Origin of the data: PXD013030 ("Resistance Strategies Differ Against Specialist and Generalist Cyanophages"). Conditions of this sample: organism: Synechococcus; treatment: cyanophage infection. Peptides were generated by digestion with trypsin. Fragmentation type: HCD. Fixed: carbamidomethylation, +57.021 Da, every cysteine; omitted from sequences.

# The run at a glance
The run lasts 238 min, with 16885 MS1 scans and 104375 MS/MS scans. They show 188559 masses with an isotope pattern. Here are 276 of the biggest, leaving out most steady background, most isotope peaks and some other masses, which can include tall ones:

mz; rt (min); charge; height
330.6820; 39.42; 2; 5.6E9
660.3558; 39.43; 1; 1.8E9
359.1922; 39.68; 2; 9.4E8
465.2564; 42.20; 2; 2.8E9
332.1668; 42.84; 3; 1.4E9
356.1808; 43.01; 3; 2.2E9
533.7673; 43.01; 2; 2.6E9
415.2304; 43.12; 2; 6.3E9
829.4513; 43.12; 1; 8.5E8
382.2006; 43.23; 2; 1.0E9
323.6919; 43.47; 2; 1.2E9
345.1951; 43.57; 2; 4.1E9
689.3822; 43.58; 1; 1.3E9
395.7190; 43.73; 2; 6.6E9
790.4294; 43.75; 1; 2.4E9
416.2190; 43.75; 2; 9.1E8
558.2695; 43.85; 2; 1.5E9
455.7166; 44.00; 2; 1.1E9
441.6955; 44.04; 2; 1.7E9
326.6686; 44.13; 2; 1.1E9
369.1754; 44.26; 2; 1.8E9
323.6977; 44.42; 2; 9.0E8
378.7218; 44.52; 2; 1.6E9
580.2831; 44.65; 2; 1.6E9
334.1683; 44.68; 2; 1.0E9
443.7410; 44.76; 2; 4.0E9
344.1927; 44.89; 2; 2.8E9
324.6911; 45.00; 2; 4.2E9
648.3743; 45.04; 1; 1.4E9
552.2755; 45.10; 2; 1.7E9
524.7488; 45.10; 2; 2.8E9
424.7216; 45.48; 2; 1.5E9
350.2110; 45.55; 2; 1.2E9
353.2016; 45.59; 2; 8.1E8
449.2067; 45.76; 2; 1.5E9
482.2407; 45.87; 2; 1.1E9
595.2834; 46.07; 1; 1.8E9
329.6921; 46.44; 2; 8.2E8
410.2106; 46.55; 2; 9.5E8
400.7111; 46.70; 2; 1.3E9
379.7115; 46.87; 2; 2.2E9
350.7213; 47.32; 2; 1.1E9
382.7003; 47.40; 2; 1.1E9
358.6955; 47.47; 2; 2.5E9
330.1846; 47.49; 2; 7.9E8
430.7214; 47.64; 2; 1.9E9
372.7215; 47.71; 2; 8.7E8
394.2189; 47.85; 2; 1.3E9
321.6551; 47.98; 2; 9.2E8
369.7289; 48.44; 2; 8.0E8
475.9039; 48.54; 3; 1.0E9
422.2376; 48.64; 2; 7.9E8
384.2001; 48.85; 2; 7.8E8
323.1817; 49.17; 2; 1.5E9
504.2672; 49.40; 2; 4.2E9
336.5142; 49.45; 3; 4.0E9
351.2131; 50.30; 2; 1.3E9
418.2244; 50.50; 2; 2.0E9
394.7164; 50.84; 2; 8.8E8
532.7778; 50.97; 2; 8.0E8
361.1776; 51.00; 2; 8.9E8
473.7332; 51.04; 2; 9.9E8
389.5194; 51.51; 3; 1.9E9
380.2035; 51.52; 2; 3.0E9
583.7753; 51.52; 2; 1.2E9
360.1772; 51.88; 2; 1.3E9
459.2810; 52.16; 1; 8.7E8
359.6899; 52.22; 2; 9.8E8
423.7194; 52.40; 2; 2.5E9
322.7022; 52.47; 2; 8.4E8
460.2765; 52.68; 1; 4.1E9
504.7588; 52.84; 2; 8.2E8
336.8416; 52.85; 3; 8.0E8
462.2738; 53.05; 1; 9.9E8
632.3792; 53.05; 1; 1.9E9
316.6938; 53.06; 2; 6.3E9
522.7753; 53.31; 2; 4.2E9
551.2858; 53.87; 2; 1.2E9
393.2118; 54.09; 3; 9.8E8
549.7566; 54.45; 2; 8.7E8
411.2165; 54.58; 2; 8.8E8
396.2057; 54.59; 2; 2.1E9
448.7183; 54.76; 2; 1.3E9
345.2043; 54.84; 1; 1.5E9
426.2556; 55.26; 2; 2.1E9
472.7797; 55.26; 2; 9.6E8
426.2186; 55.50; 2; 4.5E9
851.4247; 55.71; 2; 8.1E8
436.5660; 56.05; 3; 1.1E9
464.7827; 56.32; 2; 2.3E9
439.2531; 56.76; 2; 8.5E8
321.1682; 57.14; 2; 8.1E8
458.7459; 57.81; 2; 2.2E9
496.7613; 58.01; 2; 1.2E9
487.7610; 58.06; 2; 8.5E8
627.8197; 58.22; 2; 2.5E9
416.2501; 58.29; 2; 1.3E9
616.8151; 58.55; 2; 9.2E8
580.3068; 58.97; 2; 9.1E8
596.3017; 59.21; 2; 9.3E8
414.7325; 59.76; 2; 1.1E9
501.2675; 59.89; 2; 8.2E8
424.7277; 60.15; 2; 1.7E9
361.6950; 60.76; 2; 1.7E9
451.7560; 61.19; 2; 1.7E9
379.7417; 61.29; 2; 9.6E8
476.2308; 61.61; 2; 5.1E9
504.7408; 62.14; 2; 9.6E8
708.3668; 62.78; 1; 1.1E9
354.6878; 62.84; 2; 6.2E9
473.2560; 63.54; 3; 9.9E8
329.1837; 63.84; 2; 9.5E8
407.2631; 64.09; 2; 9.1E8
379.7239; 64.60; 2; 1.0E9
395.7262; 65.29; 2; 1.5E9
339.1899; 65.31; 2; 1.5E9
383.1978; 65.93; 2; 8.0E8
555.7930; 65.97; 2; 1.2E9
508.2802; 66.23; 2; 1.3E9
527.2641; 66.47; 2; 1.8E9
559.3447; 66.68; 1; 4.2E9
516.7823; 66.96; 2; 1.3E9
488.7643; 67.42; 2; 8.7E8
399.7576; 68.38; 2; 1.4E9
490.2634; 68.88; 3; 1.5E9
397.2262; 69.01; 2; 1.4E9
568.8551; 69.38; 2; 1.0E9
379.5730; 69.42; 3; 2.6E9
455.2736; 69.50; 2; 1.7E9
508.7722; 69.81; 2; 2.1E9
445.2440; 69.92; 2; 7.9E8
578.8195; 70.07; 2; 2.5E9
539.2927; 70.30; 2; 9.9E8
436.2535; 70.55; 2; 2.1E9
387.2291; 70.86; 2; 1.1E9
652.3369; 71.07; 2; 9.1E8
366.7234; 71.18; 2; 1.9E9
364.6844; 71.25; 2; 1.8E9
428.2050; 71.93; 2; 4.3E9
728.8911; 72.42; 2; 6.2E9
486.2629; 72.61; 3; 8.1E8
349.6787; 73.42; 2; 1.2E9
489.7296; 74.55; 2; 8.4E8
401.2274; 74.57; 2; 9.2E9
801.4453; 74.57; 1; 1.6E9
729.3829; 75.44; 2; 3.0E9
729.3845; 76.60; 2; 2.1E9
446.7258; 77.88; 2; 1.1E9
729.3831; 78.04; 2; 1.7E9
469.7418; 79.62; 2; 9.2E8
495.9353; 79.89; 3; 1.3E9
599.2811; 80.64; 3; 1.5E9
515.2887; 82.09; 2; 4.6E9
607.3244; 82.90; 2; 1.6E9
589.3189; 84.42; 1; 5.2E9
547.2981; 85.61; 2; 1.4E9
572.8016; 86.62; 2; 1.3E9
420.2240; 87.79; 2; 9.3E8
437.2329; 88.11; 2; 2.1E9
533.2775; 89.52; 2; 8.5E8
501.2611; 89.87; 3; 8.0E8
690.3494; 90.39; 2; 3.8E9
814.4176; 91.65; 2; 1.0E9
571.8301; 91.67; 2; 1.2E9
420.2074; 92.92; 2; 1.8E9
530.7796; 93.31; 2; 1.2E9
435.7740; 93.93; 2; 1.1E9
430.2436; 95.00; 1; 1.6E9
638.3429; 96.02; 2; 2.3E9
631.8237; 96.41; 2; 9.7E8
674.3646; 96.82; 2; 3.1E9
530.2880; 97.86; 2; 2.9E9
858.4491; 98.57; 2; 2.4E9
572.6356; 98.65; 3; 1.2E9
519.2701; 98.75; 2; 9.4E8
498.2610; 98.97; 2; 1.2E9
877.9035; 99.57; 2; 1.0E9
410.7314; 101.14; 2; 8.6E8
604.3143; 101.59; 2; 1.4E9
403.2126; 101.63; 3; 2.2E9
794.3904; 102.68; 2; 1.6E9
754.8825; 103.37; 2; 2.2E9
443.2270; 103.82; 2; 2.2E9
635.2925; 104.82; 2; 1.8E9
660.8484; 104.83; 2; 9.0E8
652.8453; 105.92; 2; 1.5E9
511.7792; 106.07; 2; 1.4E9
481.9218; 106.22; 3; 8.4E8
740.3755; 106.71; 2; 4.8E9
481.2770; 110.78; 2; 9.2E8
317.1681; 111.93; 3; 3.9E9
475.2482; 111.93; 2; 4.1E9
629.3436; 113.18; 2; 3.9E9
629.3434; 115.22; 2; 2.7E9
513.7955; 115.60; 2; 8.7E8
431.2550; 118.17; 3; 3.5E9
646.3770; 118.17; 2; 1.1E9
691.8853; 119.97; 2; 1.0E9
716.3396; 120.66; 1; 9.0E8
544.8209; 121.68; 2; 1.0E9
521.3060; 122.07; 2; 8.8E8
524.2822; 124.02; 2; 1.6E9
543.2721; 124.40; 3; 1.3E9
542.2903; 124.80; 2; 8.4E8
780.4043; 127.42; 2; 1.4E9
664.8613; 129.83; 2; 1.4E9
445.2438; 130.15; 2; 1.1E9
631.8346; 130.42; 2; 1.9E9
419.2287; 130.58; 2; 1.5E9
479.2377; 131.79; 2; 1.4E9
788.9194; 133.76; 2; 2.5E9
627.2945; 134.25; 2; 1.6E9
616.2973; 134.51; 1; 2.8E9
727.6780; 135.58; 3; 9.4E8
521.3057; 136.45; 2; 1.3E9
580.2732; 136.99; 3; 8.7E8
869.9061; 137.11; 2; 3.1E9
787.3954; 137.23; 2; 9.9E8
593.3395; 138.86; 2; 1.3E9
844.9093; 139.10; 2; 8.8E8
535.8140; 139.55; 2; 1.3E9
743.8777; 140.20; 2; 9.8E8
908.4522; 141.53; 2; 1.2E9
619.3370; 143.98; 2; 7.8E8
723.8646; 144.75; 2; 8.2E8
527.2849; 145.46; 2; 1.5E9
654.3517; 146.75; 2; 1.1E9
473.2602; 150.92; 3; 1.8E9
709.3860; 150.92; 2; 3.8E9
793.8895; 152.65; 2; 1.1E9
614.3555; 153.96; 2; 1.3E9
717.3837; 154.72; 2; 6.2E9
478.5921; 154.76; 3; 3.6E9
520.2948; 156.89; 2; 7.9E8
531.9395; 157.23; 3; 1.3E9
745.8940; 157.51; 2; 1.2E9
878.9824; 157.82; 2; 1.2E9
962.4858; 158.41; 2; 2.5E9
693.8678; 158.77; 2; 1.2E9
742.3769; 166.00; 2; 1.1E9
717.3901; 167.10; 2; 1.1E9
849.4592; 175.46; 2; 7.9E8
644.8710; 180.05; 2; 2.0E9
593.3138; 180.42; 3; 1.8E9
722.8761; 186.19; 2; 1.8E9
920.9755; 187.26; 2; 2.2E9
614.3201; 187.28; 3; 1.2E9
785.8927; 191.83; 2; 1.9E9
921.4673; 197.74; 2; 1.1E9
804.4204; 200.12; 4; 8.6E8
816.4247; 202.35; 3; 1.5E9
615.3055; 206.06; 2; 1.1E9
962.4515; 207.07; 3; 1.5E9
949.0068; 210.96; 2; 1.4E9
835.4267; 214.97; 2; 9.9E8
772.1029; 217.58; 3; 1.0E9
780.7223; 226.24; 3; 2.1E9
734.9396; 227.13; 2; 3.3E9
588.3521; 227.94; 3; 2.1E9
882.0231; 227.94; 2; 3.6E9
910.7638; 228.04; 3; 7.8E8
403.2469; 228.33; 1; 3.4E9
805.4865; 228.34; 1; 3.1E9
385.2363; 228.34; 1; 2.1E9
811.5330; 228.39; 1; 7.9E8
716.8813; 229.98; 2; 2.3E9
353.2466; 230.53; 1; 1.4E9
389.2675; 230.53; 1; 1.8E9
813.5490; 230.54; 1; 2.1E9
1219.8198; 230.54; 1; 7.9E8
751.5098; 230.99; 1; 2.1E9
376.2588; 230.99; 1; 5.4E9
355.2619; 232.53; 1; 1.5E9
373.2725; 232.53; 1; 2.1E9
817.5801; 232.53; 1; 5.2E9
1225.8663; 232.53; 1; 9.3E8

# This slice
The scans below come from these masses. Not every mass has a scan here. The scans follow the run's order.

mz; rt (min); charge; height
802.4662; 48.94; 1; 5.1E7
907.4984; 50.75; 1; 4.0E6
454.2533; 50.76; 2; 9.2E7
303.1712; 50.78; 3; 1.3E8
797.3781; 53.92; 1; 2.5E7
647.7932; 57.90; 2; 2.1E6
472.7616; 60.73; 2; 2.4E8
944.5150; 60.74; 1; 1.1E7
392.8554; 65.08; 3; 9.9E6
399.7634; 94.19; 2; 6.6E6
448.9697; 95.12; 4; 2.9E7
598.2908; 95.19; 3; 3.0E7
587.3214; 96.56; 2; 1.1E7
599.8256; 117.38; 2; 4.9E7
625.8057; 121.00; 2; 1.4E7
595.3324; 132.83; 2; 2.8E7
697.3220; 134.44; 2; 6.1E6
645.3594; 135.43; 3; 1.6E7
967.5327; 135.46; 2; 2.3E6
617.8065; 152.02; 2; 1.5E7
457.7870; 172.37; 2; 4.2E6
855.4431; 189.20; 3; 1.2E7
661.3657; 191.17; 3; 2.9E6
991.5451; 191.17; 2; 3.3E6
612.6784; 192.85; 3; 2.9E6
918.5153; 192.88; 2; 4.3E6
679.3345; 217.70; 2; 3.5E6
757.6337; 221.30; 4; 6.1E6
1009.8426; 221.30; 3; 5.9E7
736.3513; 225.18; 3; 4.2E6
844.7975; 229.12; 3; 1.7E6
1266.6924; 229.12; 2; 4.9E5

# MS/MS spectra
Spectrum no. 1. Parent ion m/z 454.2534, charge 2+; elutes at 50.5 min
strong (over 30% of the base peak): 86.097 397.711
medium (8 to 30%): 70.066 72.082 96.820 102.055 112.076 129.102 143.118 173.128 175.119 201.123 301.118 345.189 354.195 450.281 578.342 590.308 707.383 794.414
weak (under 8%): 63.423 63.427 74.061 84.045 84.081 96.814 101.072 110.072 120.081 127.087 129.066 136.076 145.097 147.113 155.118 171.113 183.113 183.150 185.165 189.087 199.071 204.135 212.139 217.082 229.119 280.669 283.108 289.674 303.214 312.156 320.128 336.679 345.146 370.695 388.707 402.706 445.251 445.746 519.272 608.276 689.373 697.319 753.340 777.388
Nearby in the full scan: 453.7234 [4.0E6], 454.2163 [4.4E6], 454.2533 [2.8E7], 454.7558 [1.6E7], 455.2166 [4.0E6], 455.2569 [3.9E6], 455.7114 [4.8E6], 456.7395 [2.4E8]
What it could be: {"LSEQFKR": "99%"}
Ions assigned: 84.045 (Imm-E-H2O), 84.081 (Imm-K-NH3), 86.097 (Imm-L/I), 101.072 (Imm-Q), 102.055 (Imm-E), 120.081 (Imm-F), 173.128 (a2), 175.119 (y1), 183.113 (b2-H2O), 189.087 (SE-CO internal), 199.071 (SE-H2O internal), 201.123 (b2), 217.082 (SE internal), 289.674 (y4^2), 303.214 (y2), 312.156 (b3-H2O), 345.189 (y5-H2O^2), 354.195 (y5^2), 388.707 (y6-H2O^2), 397.711 (y6^2), 445.251 (precursor-H2O^2), 450.281 (y3), 578.342 (y4), 689.373 (y5-H2O), 707.383 (y5), 777.388 (y6-NH3), 794.414 (y6)

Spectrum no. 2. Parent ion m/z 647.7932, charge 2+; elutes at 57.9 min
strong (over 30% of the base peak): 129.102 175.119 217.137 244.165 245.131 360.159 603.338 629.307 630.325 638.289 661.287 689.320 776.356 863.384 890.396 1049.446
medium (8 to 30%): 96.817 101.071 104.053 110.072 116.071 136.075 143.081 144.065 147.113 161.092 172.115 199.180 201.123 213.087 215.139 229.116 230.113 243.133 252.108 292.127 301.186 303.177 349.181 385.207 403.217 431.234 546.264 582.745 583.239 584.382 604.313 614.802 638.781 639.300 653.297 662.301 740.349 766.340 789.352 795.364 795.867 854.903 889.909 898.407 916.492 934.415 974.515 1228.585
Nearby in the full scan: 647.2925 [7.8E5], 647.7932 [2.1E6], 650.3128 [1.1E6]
What it could be: {"MLDASSPQDSSR as its M+1 isotope": "99%"}
Ions assigned: 101.071 (Imm-Q), 104.053 (Imm-M), 175.119 (y1), 217.137 (a2), 245.131 (b2), 349.181 (y3), 360.159 (b3), 638.289 (precursor-H2O^2), 638.781 (precursor-NH3^2), 689.320 (y6), 776.356 (y7), 863.384 (y8), 934.415 (y9), 1049.446 (y10)

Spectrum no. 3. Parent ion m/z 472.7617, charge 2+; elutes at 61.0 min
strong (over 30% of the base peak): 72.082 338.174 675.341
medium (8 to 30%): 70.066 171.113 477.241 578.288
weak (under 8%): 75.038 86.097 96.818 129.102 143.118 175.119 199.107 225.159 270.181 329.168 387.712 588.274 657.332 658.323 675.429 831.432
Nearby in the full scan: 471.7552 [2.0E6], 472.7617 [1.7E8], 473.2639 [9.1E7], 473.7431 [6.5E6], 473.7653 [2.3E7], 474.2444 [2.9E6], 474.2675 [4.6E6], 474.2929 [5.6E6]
What it could be: {"LGVPTGSASR": "99%"}
Ions assigned: 70.066 (Imm-P), 72.082 (Imm-V), 86.097 (Imm-L/I), 143.118 (a2), 171.113 (b2), 175.119 (y1), 199.107 (PT internal), 270.181 (b3), 329.168 (y7-H2O^2), 338.174 (y7^2), 387.712 (y8^2), 477.241 (y5), 578.288 (y6), 657.332 (y7-H2O), 675.341 (y7), 831.432 (y9)

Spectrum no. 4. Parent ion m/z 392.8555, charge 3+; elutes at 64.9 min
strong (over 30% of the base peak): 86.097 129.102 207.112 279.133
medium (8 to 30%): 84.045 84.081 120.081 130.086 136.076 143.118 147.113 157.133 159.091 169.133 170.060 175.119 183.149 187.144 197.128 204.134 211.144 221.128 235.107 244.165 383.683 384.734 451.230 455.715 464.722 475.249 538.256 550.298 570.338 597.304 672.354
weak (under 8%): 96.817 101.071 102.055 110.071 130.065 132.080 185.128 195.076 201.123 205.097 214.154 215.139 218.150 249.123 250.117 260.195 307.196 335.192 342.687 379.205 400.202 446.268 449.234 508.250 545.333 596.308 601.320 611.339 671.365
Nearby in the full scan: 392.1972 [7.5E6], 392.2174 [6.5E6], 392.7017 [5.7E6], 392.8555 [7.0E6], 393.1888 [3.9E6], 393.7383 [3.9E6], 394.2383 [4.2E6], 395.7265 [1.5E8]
What it could be: {"TFEDHELTGK": "99%"}
Ions assigned: 84.045 (Imm-E-H2O), 84.081 (Imm-K-NH3), 86.097 (Imm-L/I), 102.055 (Imm-E), 110.071 (Imm-H), 120.081 (Imm-F), 129.102 (y1-H2O), 130.086 (y1-NH3), 147.113 (y1), 201.123 (y4-NH3^2), 204.134 (y2), 221.128 (a2), 249.123 (b2), 342.687 (y6^2), 400.202 (y7^2), 455.715 (y8-H2O^2), 464.722 (y8^2), 538.256 (y9^2)

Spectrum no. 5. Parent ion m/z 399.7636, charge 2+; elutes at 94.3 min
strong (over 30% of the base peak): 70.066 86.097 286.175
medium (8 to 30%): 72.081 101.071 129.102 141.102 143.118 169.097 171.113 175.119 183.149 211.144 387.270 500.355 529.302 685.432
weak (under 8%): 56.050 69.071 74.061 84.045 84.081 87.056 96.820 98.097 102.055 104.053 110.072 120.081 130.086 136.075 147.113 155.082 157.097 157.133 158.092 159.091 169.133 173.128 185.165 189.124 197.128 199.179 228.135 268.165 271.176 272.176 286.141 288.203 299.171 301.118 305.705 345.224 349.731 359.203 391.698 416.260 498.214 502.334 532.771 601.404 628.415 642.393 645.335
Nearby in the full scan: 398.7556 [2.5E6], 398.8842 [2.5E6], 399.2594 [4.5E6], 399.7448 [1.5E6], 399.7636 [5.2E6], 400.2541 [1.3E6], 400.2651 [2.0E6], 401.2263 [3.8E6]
What it could be: {"LGQIVLR": "99%"}
Ions assigned: 72.081 (Imm-V), 84.045 (Imm-Q-NH3), 86.097 (Imm-L/I), 101.071 (Imm-Q), 143.118 (a2), 158.092 (y1-NH3), 171.113 (b2), 175.119 (y1), 271.176 (a3), 288.203 (y2), 299.171 (b3), 387.270 (y3), 500.355 (y4), 628.415 (y5), 685.432 (y6)

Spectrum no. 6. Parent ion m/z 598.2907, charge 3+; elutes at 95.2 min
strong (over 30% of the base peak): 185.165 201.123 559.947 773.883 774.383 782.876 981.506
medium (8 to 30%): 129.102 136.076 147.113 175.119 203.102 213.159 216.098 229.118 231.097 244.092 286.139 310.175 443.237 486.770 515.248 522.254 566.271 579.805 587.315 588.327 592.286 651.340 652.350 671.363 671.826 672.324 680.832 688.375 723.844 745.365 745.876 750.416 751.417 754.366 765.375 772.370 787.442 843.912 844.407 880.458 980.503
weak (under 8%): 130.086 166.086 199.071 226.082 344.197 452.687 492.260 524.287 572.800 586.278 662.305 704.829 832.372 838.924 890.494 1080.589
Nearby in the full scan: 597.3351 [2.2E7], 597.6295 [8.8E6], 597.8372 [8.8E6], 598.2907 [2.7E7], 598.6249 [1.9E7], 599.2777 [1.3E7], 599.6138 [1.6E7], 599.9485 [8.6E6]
What it could be: {"DLGFSDADREENIRR": "99%"}
Ions assigned: 175.119 (y1), 201.123 (a2), 229.118 (b2), 286.139 (b3), 344.197 (y5^2), 486.770 (y7^2), 522.254 (y13^3), 559.947 (y14^3), 579.805 (y9^2), 592.286 (precursor-H2O^3), 671.826 (y11-H2O^2), 672.324 (y11-NH3^2), 680.832 (y11^2), 745.365 (y12-H2O^2), 754.366 (y12^2), 782.876 (y13^2)

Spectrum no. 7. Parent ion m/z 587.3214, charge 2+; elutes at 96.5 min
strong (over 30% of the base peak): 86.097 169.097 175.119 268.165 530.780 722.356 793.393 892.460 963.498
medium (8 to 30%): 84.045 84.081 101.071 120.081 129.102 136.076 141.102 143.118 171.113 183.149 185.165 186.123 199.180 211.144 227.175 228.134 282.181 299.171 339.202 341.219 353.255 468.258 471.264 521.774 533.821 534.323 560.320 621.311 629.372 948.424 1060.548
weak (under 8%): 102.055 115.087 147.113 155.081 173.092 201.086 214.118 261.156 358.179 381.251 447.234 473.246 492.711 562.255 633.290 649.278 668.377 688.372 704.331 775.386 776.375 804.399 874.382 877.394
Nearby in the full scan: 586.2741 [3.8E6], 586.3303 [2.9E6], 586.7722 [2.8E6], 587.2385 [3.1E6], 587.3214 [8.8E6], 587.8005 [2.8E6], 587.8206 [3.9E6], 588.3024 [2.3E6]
What it could be: {"IPAVATGNQFR": "99%"}
Ions assigned: 84.045 (Imm-Q-NH3), 86.097 (Imm-L/I), 101.071 (Imm-Q), 120.081 (Imm-F), 141.102 (PA-CO internal), 143.118 (AV-CO internal), 155.081 (AT-H2O internal), 169.097 (PA internal), 171.113 (AV internal), 173.092 (AT internal), 175.119 (y1), 183.149 (a2), 211.144 (b2), 268.165 (PAV internal), 282.181 (b3), 339.202 (PAVA internal), 353.255 (a4), 381.251 (b4), 473.246 (y9-H2O^2), 521.774 (y10-H2O^2), 530.780 (y10^2), 621.311 (y5), 722.356 (y6), 775.386 (y7-H2O), 793.393 (y7), 892.460 (y8), 963.498 (y9), 1060.548 (y10)

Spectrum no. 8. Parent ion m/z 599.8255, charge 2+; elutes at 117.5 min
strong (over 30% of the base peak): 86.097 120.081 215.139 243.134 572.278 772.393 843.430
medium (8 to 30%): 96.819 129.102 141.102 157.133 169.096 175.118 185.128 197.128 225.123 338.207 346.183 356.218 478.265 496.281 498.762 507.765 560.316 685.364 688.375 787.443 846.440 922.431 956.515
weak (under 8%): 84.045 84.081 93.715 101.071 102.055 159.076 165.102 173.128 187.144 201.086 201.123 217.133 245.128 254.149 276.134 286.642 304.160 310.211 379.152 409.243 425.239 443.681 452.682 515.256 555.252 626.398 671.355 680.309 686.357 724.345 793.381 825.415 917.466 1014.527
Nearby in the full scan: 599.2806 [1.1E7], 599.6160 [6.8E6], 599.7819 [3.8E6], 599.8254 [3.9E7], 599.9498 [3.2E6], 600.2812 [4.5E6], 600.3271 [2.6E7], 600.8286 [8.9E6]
What it could be: {"ELLASLPEGNR": "99%"}
Ions assigned: 84.045 (Imm-E-H2O), 86.097 (Imm-L/I), 102.055 (a1), 157.133 (LA-CO internal), 159.076 (AS internal), 173.128 (SL-CO internal), 175.118 (y1), 185.128 (LA internal), 201.123 (SL internal), 215.139 (a2), 225.123 (b2-H2O), 243.134 (b2), 286.642 (y5^2), 338.207 (b3-H2O), 346.183 (y3), 356.218 (b3), 409.243 (b4-H2O), 496.281 (b5-H2O), 555.252 (y5-NH3), 572.278 (y5), 685.364 (y6), 772.393 (y7), 825.415 (y8-H2O), 843.430 (y8), 956.515 (y9)

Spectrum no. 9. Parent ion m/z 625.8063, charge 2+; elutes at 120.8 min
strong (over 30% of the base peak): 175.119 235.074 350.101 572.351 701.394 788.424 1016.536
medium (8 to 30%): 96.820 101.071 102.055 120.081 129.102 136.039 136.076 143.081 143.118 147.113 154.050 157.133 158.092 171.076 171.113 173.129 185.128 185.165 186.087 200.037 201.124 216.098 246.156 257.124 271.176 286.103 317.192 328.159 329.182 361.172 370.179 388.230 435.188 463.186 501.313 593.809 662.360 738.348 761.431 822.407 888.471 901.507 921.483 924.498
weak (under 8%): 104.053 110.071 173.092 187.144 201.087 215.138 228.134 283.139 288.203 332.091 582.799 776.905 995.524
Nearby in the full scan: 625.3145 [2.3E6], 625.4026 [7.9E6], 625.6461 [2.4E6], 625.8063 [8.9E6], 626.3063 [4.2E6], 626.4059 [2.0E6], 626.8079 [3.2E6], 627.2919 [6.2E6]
What it could be: {"SM(+15.99)DLSEAIAAAR": "99%"}
Ions assigned: 102.055 (Imm-E), 104.053 (Imm-M), 143.081 (AA internal), 157.133 (AI-CO internal), 158.092 (y1-NH3), 171.076 (b2-CH4SO), 173.092 (EA-CO internal), 173.129 (LS-CO internal), 175.119 (y1), 185.128 (AI internal), 201.087 (EA internal), 201.124 (LS internal), 235.074 (b2), 246.156 (y2), 286.103 (b3-CH4SO), 317.192 (y3), 332.091 (b3-H2O), 350.101 (b3), 388.230 (y4), 435.188 (a4), 463.186 (b4), 501.313 (y5), 572.351 (y6), 593.809 (precursor-CH4SO^2), 701.394 (y7), 788.424 (y8), 901.507 (y9), 1016.536 (y10)

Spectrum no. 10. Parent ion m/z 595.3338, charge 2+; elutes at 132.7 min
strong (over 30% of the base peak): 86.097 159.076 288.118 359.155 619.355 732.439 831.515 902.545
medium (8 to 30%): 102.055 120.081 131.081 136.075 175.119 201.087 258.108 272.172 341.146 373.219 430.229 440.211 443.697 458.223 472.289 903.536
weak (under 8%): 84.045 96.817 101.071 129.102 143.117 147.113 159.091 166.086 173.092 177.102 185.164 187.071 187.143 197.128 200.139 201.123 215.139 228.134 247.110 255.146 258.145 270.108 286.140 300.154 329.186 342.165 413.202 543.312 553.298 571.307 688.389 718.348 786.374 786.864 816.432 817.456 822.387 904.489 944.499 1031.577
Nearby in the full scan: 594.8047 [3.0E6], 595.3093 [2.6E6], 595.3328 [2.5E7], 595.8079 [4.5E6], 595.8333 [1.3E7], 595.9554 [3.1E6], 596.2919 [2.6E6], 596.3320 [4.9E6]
What it could be: {"TGEAVLFVTPR": "99%"}
Ions assigned: 84.045 (Imm-E-H2O), 86.097 (Imm-L/I), 102.055 (Imm-E), 120.081 (Imm-F), 131.081 (a2), 159.076 (b2), 173.092 (EA-CO internal), 175.119 (y1), 187.071 (GE internal), 201.087 (EA internal), 201.123 (VT internal), 255.146 (y2-NH3), 258.108 (GEA internal), 270.108 (b3-H2O), 272.172 (y2), 288.118 (b3), 300.154 (EAV internal), 341.146 (b4-H2O), 359.155 (b4), 373.219 (y3), 430.229 (a5), 440.211 (b5-H2O), 458.223 (b5), 472.289 (y4), 543.312 (a6), 553.298 (b6-H2O), 571.307 (b6), 619.355 (y5), 732.439 (y6), 831.515 (y7), 902.545 (y8), 1031.577 (y9)

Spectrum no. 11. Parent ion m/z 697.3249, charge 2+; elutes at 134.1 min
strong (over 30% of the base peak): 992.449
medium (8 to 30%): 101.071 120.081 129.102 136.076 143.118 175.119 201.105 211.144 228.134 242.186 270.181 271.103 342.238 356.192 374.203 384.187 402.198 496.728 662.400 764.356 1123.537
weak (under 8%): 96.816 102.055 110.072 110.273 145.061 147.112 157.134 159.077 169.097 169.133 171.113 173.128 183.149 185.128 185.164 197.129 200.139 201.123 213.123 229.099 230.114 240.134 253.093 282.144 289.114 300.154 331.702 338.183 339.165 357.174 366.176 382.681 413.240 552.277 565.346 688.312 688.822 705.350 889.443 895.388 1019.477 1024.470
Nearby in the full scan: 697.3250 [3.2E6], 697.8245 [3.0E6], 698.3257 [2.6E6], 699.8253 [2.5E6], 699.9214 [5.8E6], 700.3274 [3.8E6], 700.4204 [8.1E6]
What it could be: {"GSSGLPMPDTEFR": "99%"}
Ions assigned: 102.055 (Imm-E), 120.081 (Imm-F), 145.061 (b2), 175.119 (y1), 271.103 (b4-H2O), 289.114 (b4), 374.203 (a5), 382.681 (y6^2), 384.187 (b5-H2O), 402.198 (b5), 496.728 (y8^2), 552.277 (y4), 688.312 (precursor-H2O^2), 764.356 (y6), 992.449 (y8)

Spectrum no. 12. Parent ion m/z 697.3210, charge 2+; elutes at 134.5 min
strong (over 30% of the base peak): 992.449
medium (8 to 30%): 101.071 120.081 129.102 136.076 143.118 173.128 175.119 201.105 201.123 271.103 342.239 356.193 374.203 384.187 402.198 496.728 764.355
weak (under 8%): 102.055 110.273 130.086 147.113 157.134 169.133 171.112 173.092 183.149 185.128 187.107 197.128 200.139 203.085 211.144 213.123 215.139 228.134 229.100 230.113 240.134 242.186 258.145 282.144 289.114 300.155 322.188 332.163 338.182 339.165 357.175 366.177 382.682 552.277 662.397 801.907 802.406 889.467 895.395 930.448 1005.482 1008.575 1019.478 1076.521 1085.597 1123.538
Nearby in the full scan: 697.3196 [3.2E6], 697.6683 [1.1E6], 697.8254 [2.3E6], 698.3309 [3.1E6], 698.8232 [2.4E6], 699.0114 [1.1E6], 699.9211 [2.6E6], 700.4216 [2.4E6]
Same precursor as scan 11 and at about the same time. The peaks in common include scan 11's b4, b5, y1, y4, y6, y6^2, y8 and y8^2.
What it could be: {"GSSGLPMPDTEFR": "99%"}
Ions assigned: 102.055 (Imm-E), 120.081 (Imm-F), 175.119 (y1), 240.134 (SGL-H2O internal), 258.145 (SGL internal), 271.103 (b4-H2O), 289.114 (b4), 322.188 (y2), 374.203 (a5), 382.682 (y6^2), 384.187 (b5-H2O), 402.198 (b5), 496.728 (y8^2), 552.277 (y4), 764.355 (y6), 895.395 (y7), 992.449 (y8)

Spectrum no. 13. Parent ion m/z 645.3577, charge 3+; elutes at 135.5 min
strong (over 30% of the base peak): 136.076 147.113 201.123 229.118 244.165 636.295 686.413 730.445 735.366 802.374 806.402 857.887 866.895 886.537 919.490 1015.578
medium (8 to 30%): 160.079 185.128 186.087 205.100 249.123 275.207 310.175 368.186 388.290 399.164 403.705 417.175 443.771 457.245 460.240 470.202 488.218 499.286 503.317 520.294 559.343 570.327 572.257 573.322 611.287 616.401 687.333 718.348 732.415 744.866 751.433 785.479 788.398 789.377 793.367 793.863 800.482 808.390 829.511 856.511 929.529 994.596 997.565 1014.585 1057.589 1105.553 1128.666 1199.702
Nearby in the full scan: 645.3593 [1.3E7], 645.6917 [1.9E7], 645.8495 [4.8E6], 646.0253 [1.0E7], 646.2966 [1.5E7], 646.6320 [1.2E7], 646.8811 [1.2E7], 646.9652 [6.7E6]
What it could be: {"KTENYVALEGVNLDIKK": "99%"}
Ions assigned: 136.076 (Imm-Y), 147.113 (y1), 185.128 (AL internal), 201.123 (LD-CO internal), 229.118 (LD internal), 275.207 (y2), 368.186 (b6^2), 388.290 (y3), 403.705 (b7^2), 443.771 (y8^2), 499.286 (y9-H2O^2), 503.317 (y4), 616.401 (y5), 636.295 (b5), 718.348 (b6-NH3), 730.445 (y6), 735.366 (b6), 788.398 (b7-H2O), 789.377 (b7-NH3), 806.402 (b7), 829.511 (y7), 886.537 (y8), 919.490 (b8), 997.565 (y9-H2O), 1015.578 (y9), 1105.553 (b10), 1128.666 (y10), 1199.702 (y11)

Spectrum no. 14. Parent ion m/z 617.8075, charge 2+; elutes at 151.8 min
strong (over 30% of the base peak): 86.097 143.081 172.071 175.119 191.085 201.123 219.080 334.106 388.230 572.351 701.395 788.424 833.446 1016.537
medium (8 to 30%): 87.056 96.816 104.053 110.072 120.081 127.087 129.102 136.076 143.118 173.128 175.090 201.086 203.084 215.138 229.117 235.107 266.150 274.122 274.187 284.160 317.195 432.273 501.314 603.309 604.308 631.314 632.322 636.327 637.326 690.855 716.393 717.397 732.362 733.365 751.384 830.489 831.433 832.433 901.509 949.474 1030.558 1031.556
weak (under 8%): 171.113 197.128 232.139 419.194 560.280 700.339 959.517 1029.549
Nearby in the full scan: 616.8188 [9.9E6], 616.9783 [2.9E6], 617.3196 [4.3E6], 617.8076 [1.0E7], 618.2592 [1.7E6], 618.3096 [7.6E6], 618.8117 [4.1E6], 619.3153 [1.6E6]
Compared with scan 9, the neutral mass is about 16.00 Da lighter. Recurring here: scan 9's y3, y4, y5, y6, y7, y8, y9 and y10. Moved by the same mass: that scan's b2 to 219.080, b3 to 334.106.
What it could be: {"SMDLSEAIAAAR": "99%"}
Ions assigned: 86.097 (Imm-L/I), 104.053 (Imm-M), 143.081 (AA internal), 173.128 (LS-CO internal), 175.119 (y1), 191.085 (a2), 201.086 (EA internal), 201.123 (LS internal), 219.080 (b2), 229.117 (DL internal), 317.195 (y3), 334.106 (b3), 388.230 (y4), 501.314 (y5), 572.351 (y6), 701.395 (y7), 788.424 (y8), 901.509 (y9), 1016.537 (y10)

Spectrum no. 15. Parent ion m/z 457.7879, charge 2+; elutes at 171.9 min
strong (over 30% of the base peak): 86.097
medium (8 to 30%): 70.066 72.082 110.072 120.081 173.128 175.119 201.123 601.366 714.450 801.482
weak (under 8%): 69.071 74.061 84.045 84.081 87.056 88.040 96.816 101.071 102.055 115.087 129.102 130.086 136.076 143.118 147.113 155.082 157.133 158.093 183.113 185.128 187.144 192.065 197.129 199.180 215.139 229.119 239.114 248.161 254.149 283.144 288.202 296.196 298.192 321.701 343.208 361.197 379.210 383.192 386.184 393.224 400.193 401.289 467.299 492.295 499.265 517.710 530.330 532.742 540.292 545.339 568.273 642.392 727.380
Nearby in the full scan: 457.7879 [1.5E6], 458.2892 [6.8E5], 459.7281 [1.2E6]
What it could be: {"ISIAELIR": "99%"}
Ions assigned: 84.045 (Imm-E-H2O), 86.097 (Imm-L/I), 102.055 (Imm-E), 157.133 (IA-CO internal), 158.093 (y1-NH3), 173.128 (a2), 175.119 (y1), 183.113 (b2-H2O), 185.128 (IA internal), 201.123 (b2), 288.202 (y2), 296.196 (b3-H2O), 401.289 (y3), 530.330 (y4), 601.366 (y5), 714.450 (y6), 801.482 (y7)

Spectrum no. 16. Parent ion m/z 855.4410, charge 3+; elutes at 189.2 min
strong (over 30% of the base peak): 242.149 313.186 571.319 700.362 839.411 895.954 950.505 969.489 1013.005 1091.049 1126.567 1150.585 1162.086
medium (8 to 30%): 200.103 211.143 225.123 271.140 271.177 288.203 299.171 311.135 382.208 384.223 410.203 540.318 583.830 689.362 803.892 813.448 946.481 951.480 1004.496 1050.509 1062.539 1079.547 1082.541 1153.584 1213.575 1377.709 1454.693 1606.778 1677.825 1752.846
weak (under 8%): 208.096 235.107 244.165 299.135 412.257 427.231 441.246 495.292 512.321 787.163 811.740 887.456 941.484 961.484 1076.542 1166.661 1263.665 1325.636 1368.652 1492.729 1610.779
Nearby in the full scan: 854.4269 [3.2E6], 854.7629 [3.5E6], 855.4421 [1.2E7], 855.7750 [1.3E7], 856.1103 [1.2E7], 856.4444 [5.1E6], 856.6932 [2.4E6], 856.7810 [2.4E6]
What it could be: {"LQAAGVSFLANDNIAEHIEPGELR": "99%"}
Ions assigned: 200.103 (QA internal), 225.123 (b2-NH3), 235.107 (SF internal), 242.149 (b2), 271.140 (QAA internal), 271.177 (y2-NH3), 288.203 (y2), 299.171 (LAN internal), 313.186 (b3), 384.223 (b4), 441.246 (b5), 512.321 (a6), 540.318 (b6), 571.319 (y5), 689.362 (y12^2), 700.362 (y6), 803.892 (y14^2), 813.448 (y7), 839.411 (y15^2), 895.954 (y16^2), 950.505 (y8), 969.489 (y17^2), 1004.496 (y18-NH3^2), 1013.005 (y18^2), 1062.539 (y19^2), 1079.547 (y9), 1082.541 (y20-NH3^2), 1091.049 (y20^2), 1126.567 (y21^2), 1150.585 (y10), 1162.086 (y22^2), 1263.665 (y11), 1377.709 (y12), 1492.729 (y13), 1606.778 (y14), 1677.825 (y15)

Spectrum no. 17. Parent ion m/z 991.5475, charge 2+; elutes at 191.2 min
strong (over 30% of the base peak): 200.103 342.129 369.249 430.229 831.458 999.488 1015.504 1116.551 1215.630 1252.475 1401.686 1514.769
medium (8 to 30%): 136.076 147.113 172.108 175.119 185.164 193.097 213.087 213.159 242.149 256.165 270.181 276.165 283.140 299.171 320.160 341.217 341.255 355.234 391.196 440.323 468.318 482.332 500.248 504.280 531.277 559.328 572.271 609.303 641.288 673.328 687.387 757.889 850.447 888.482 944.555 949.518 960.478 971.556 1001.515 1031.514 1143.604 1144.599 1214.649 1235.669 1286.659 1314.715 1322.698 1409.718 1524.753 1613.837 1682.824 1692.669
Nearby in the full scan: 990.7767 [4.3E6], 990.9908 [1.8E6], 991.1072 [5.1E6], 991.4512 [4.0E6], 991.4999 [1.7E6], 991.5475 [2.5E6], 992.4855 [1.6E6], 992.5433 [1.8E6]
What it could be: {"LVGVVLN(+0.98)AVTPGEVESLER": "99%"}
Ions assigned: 175.119 (y1), 185.164 (a2), 213.159 (b2), 256.165 (VGV internal), 270.181 (b3), 341.255 (a4), 355.234 (VGVV internal), 369.249 (b4), 440.323 (a5), 468.318 (b5), 504.280 (y4), 757.889 (y14^2), 1015.504 (y9), 1116.551 (y10), 1215.630 (y11), 1286.659 (y12), 1401.686 (y13), 1514.769 (y14), 1613.837 (y15)

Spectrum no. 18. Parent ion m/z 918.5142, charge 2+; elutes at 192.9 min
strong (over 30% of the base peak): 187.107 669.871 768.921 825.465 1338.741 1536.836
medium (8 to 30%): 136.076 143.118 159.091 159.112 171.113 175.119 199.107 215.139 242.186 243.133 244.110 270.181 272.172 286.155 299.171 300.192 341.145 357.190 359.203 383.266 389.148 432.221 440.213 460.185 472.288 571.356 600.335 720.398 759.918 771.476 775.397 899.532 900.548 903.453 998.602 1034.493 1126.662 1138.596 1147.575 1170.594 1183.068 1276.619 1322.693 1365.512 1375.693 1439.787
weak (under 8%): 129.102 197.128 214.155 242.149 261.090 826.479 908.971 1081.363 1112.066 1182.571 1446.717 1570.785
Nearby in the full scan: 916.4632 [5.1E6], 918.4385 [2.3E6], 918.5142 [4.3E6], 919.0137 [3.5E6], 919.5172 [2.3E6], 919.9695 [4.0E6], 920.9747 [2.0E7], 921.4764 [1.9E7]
What it could be: {"SVLPTPDQVQSIVLSPR": "99%"}
Ions assigned: 159.112 (a2), 171.113 (PT-CO internal), 175.119 (y1), 187.107 (b2), 199.107 (PT internal), 272.172 (y2), 300.192 (b3), 341.145 (PDQ internal), 359.203 (y3), 440.213 (PDQV internal), 472.288 (y4), 571.356 (y5), 669.871 (y12^2), 720.398 (y13^2), 759.918 (y14-H2O^2), 768.921 (y14^2), 771.476 (y7), 825.465 (y15^2), 899.532 (y8), 998.602 (y9), 1126.662 (y10), 1338.741 (y12), 1439.787 (y13), 1536.836 (y14)
Probably mixed in: MEQAVELMQETLAADR [z=2] - 261.090 (b2), 389.148 (b3), 432.221 (y4), 460.185 (b4), 775.397 (y7), 903.453 (y8), 1034.493 (y9), 1147.575 (y10), 1276.619 (y11), 1375.693 (y12), 1446.717 (y13)

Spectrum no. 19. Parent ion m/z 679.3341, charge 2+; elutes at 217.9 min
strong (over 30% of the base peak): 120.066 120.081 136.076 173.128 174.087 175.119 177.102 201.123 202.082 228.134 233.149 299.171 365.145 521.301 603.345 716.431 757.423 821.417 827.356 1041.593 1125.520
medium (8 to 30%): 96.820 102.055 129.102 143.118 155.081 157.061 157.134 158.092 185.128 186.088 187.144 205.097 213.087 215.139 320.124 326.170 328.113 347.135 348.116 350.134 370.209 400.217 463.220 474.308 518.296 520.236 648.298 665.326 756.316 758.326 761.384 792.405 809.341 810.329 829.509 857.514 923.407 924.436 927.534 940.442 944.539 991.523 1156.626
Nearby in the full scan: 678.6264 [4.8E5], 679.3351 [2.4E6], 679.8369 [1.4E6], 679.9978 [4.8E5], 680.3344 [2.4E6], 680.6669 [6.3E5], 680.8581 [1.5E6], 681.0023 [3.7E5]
What it could be: {"NSYIDYAINALT": "99%"}
Ions assigned: 102.055 (y1-H2O), 120.066 (y1), 136.076 (Imm-Y), 174.087 (a2), 202.082 (b2), 215.139 (y2-H2O), 233.149 (y2), 299.171 (AIN internal), 347.135 (b3-H2O), 348.116 (b3-NH3), 350.134 (DYA internal), 365.145 (b3), 370.209 (AINA internal), 400.217 (y4-H2O), 463.220 (IDYA internal), 756.316 (b6), 809.341 (b7-H2O), 810.329 (b7-NH3), 827.356 (b7), 923.407 (b8-NH3), 940.442 (b8), 1125.520 (b10)

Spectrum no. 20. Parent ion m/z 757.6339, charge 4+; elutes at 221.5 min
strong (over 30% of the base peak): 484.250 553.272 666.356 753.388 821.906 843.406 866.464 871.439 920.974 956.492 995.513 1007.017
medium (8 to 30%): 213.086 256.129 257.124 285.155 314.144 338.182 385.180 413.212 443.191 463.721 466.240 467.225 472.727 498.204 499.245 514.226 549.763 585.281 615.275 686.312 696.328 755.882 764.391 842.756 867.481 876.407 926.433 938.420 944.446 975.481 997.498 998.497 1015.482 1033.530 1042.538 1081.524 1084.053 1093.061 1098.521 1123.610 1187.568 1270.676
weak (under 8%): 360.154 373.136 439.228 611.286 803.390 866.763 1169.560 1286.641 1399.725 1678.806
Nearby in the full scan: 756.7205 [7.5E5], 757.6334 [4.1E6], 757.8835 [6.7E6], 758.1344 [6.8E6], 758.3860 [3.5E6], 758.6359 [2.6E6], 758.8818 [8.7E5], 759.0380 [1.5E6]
What it could be: {"VGQQAPDFTATAVVDQEFKEISLSQYR": "99%"}
Ions assigned: 213.086 (PD internal), 257.124 (QQ internal), 285.155 (b3), 314.144 (GQQ internal), 338.182 (y2), 360.154 (PDF internal), 373.136 (DQE internal), 385.180 (GQQA internal), 413.212 (b4), 466.240 (y3), 467.225 (b5-NH3), 484.250 (b5), 553.272 (y4), 666.356 (y5), 696.328 (b7), 753.388 (y6), 755.882 (y12-NH3^2), 764.391 (y12^2), 821.906 (y13^2), 866.464 (y7), 871.439 (y14^2), 920.974 (y15^2), 926.433 (b9-H2O), 944.446 (b9), 956.492 (y16^2), 995.513 (y8), 998.497 (y17-NH3^2), 1007.017 (y17^2), 1015.482 (b10), 1033.530 (y18-H2O^2), 1042.538 (y18^2), 1081.524 (b20^2), 1084.053 (y19-H2O^2), 1093.061 (y19^2), 1098.521 (b11-H2O), 1123.610 (y9), 1169.560 (b12-H2O), 1187.568 (b12), 1270.676 (y10), 1286.641 (b13), 1399.725 (y11)

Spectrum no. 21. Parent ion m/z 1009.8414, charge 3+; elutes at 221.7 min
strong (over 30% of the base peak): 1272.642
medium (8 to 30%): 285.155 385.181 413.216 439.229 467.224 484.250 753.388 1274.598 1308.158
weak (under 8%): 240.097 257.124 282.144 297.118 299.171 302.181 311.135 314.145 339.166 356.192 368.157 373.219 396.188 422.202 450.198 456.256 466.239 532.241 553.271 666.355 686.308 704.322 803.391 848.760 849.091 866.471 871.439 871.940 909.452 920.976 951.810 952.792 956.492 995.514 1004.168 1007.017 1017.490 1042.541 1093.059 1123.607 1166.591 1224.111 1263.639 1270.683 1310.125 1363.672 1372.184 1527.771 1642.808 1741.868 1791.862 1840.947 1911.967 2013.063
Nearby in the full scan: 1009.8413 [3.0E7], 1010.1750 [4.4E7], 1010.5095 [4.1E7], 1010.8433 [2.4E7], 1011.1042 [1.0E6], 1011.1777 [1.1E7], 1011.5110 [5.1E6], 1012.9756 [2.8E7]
The same neutral mass as scan 20, at another charge and at about the same time. Recurring here: scan 20's y9, y10, y14^2, y15^2, y16^2, y17^2, y18^2 and y19^2.
What it could be: {"VGQQAPDFTATAVVDQEFKEISLSQYR": "99%"}
Ions assigned: 257.124 (QQ internal), 285.155 (b3), 314.145 (GQQ internal), 385.181 (GQQA internal), 396.188 (b4-NH3), 413.216 (b4), 456.256 (a5), 466.239 (y3), 467.224 (b5-NH3), 484.250 (b5), 532.241 (PDFTA internal), 553.271 (y4), 666.355 (y5), 753.388 (y6), 866.471 (y7), 871.439 (y14^2), 871.940 (y14^2 isotope), 920.976 (y15^2), 956.492 (y16^2), 995.514 (y8), 1004.168 (precursor-NH3^3), 1007.017 (y17^2), 1042.541 (y18^2), 1093.059 (y19^2), 1123.607 (y9), 1166.591 (y20^2), 1224.111 (y21^2), 1263.639 (y22-H2O^2), 1270.683 (y10), 1272.642 (y22^2), 1308.158 (y23^2), 1363.672 (y24-NH3^2), 1372.184 (y24^2), 1527.771 (y12), 1642.808 (y13), 1741.868 (y14), 1840.947 (y15), 1911.967 (y16)

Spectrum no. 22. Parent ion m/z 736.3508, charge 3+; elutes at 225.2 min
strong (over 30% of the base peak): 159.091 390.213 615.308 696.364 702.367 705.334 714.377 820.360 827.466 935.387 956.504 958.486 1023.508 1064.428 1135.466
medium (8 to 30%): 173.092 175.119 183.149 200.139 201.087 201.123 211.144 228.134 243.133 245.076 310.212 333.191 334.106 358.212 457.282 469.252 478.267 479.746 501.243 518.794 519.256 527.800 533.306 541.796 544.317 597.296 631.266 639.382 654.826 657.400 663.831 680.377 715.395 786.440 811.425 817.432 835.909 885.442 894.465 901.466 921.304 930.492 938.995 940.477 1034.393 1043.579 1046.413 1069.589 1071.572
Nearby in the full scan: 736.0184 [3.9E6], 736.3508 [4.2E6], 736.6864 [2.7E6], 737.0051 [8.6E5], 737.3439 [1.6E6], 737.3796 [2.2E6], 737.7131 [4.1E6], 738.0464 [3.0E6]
What it could be: {"FPIVSIEDGLAEDDWEGWK as its M+1 isotope": "99%"}
Ions assigned: 159.091 (Imm-W), 173.092 (AE-CO internal), 183.149 (PI-CO internal), 201.087 (AE internal), 201.123 (SI internal), 211.144 (PI internal), 243.133 (IE internal), 245.076 (ED internal), 310.212 (PIV internal), 333.191 (y2), 358.212 (b3), 390.213 (y3), 457.282 (b4), 501.243 (y4-H2O), 519.256 (y4), 544.317 (b5), 639.382 (b6-H2O), 657.400 (b6), 705.334 (y5), 786.440 (b7), 820.360 (y6), 901.466 (b8), 930.492 (a9), 935.387 (y7), 940.477 (b9-H2O), 958.486 (b9), 1043.579 (a10), 1046.413 (y8-H2O), 1064.428 (y8), 1071.572 (b10), 1135.466 (y9)

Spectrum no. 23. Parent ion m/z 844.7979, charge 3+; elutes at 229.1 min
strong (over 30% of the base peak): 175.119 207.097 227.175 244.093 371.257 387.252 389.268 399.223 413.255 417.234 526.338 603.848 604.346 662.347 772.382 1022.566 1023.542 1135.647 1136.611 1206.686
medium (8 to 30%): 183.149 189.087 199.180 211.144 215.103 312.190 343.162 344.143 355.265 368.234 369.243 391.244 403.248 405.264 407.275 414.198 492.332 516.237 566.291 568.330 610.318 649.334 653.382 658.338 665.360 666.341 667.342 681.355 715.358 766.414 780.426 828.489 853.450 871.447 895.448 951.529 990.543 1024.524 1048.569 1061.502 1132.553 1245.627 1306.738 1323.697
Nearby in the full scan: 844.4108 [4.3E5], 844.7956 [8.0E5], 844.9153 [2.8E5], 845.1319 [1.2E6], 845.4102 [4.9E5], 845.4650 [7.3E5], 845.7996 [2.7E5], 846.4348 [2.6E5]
What it could be: {"ILWLPDNVALAVDQIVGGGPSPLTS": "99%"}
Ions assigned: 189.087 (y2-H2O), 199.180 (a2), 207.097 (y2), 227.175 (b2), 312.190 (PLT internal), 343.162 (VDQ internal), 399.223 (y4-H2O), 413.255 (b3), 414.198 (AVDQ internal), 417.234 (y4), 526.338 (b4), 610.318 (PDNVAL internal), 658.338 (y7), 715.358 (y8), 772.382 (y9), 871.447 (y10), 951.529 (b8), 1022.566 (b9), 1135.647 (b10), 1206.686 (b11)

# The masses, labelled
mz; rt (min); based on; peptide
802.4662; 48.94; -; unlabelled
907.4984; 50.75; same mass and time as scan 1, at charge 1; LSEQFKR
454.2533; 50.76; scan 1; LSEQFKR
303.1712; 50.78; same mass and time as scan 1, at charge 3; LSEQFKR
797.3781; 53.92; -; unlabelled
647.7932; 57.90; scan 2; MLDASSPQDSSR as its M+1 isotope
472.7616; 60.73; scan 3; LGVPTGSASR
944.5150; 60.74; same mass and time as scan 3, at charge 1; LGVPTGSASR
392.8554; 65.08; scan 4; TFEDHELTGK
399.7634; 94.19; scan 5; LGQIVLR
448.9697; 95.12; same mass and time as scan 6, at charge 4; DLGFSDADREENIRR
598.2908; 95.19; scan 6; DLGFSDADREENIRR
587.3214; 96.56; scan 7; IPAVATGNQFR
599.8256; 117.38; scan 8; ELLASLPEGNR
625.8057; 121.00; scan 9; SM(+15.99)DLSEAIAAAR
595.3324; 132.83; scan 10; TGEAVLFVTPR
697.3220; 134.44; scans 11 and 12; GSSGLPMPDTEFR
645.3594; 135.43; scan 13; KTENYVALEGVNLDIKK
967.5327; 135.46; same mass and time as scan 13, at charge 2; KTENYVALEGVNLDIKK
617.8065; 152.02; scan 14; SMDLSEAIAAAR
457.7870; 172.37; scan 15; ISIAELIR
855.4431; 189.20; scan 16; LQAAGVSFLANDNIAEHIEPGELR
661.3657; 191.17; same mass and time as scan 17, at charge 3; LVGVVLN(+0.98)AVTPGEVESLER
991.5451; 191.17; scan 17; LVGVVLN(+0.98)AVTPGEVESLER
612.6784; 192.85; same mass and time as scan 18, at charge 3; SVLPTPDQVQSIVLSPR
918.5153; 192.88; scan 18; SVLPTPDQVQSIVLSPR
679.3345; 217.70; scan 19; NSYIDYAINALT
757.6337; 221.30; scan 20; VGQQAPDFTATAVVDQEFKEISLSQYR
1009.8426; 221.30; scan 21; VGQQAPDFTATAVVDQEFKEISLSQYR
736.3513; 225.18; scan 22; FPIVSIEDGLAEDDWEGWK as its M+1 isotope
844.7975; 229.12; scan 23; ILWLPDNVALAVDQIVGGGPSPLTS
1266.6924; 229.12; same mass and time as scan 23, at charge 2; ILWLPDNVALAVDQIVGGGPSPLTS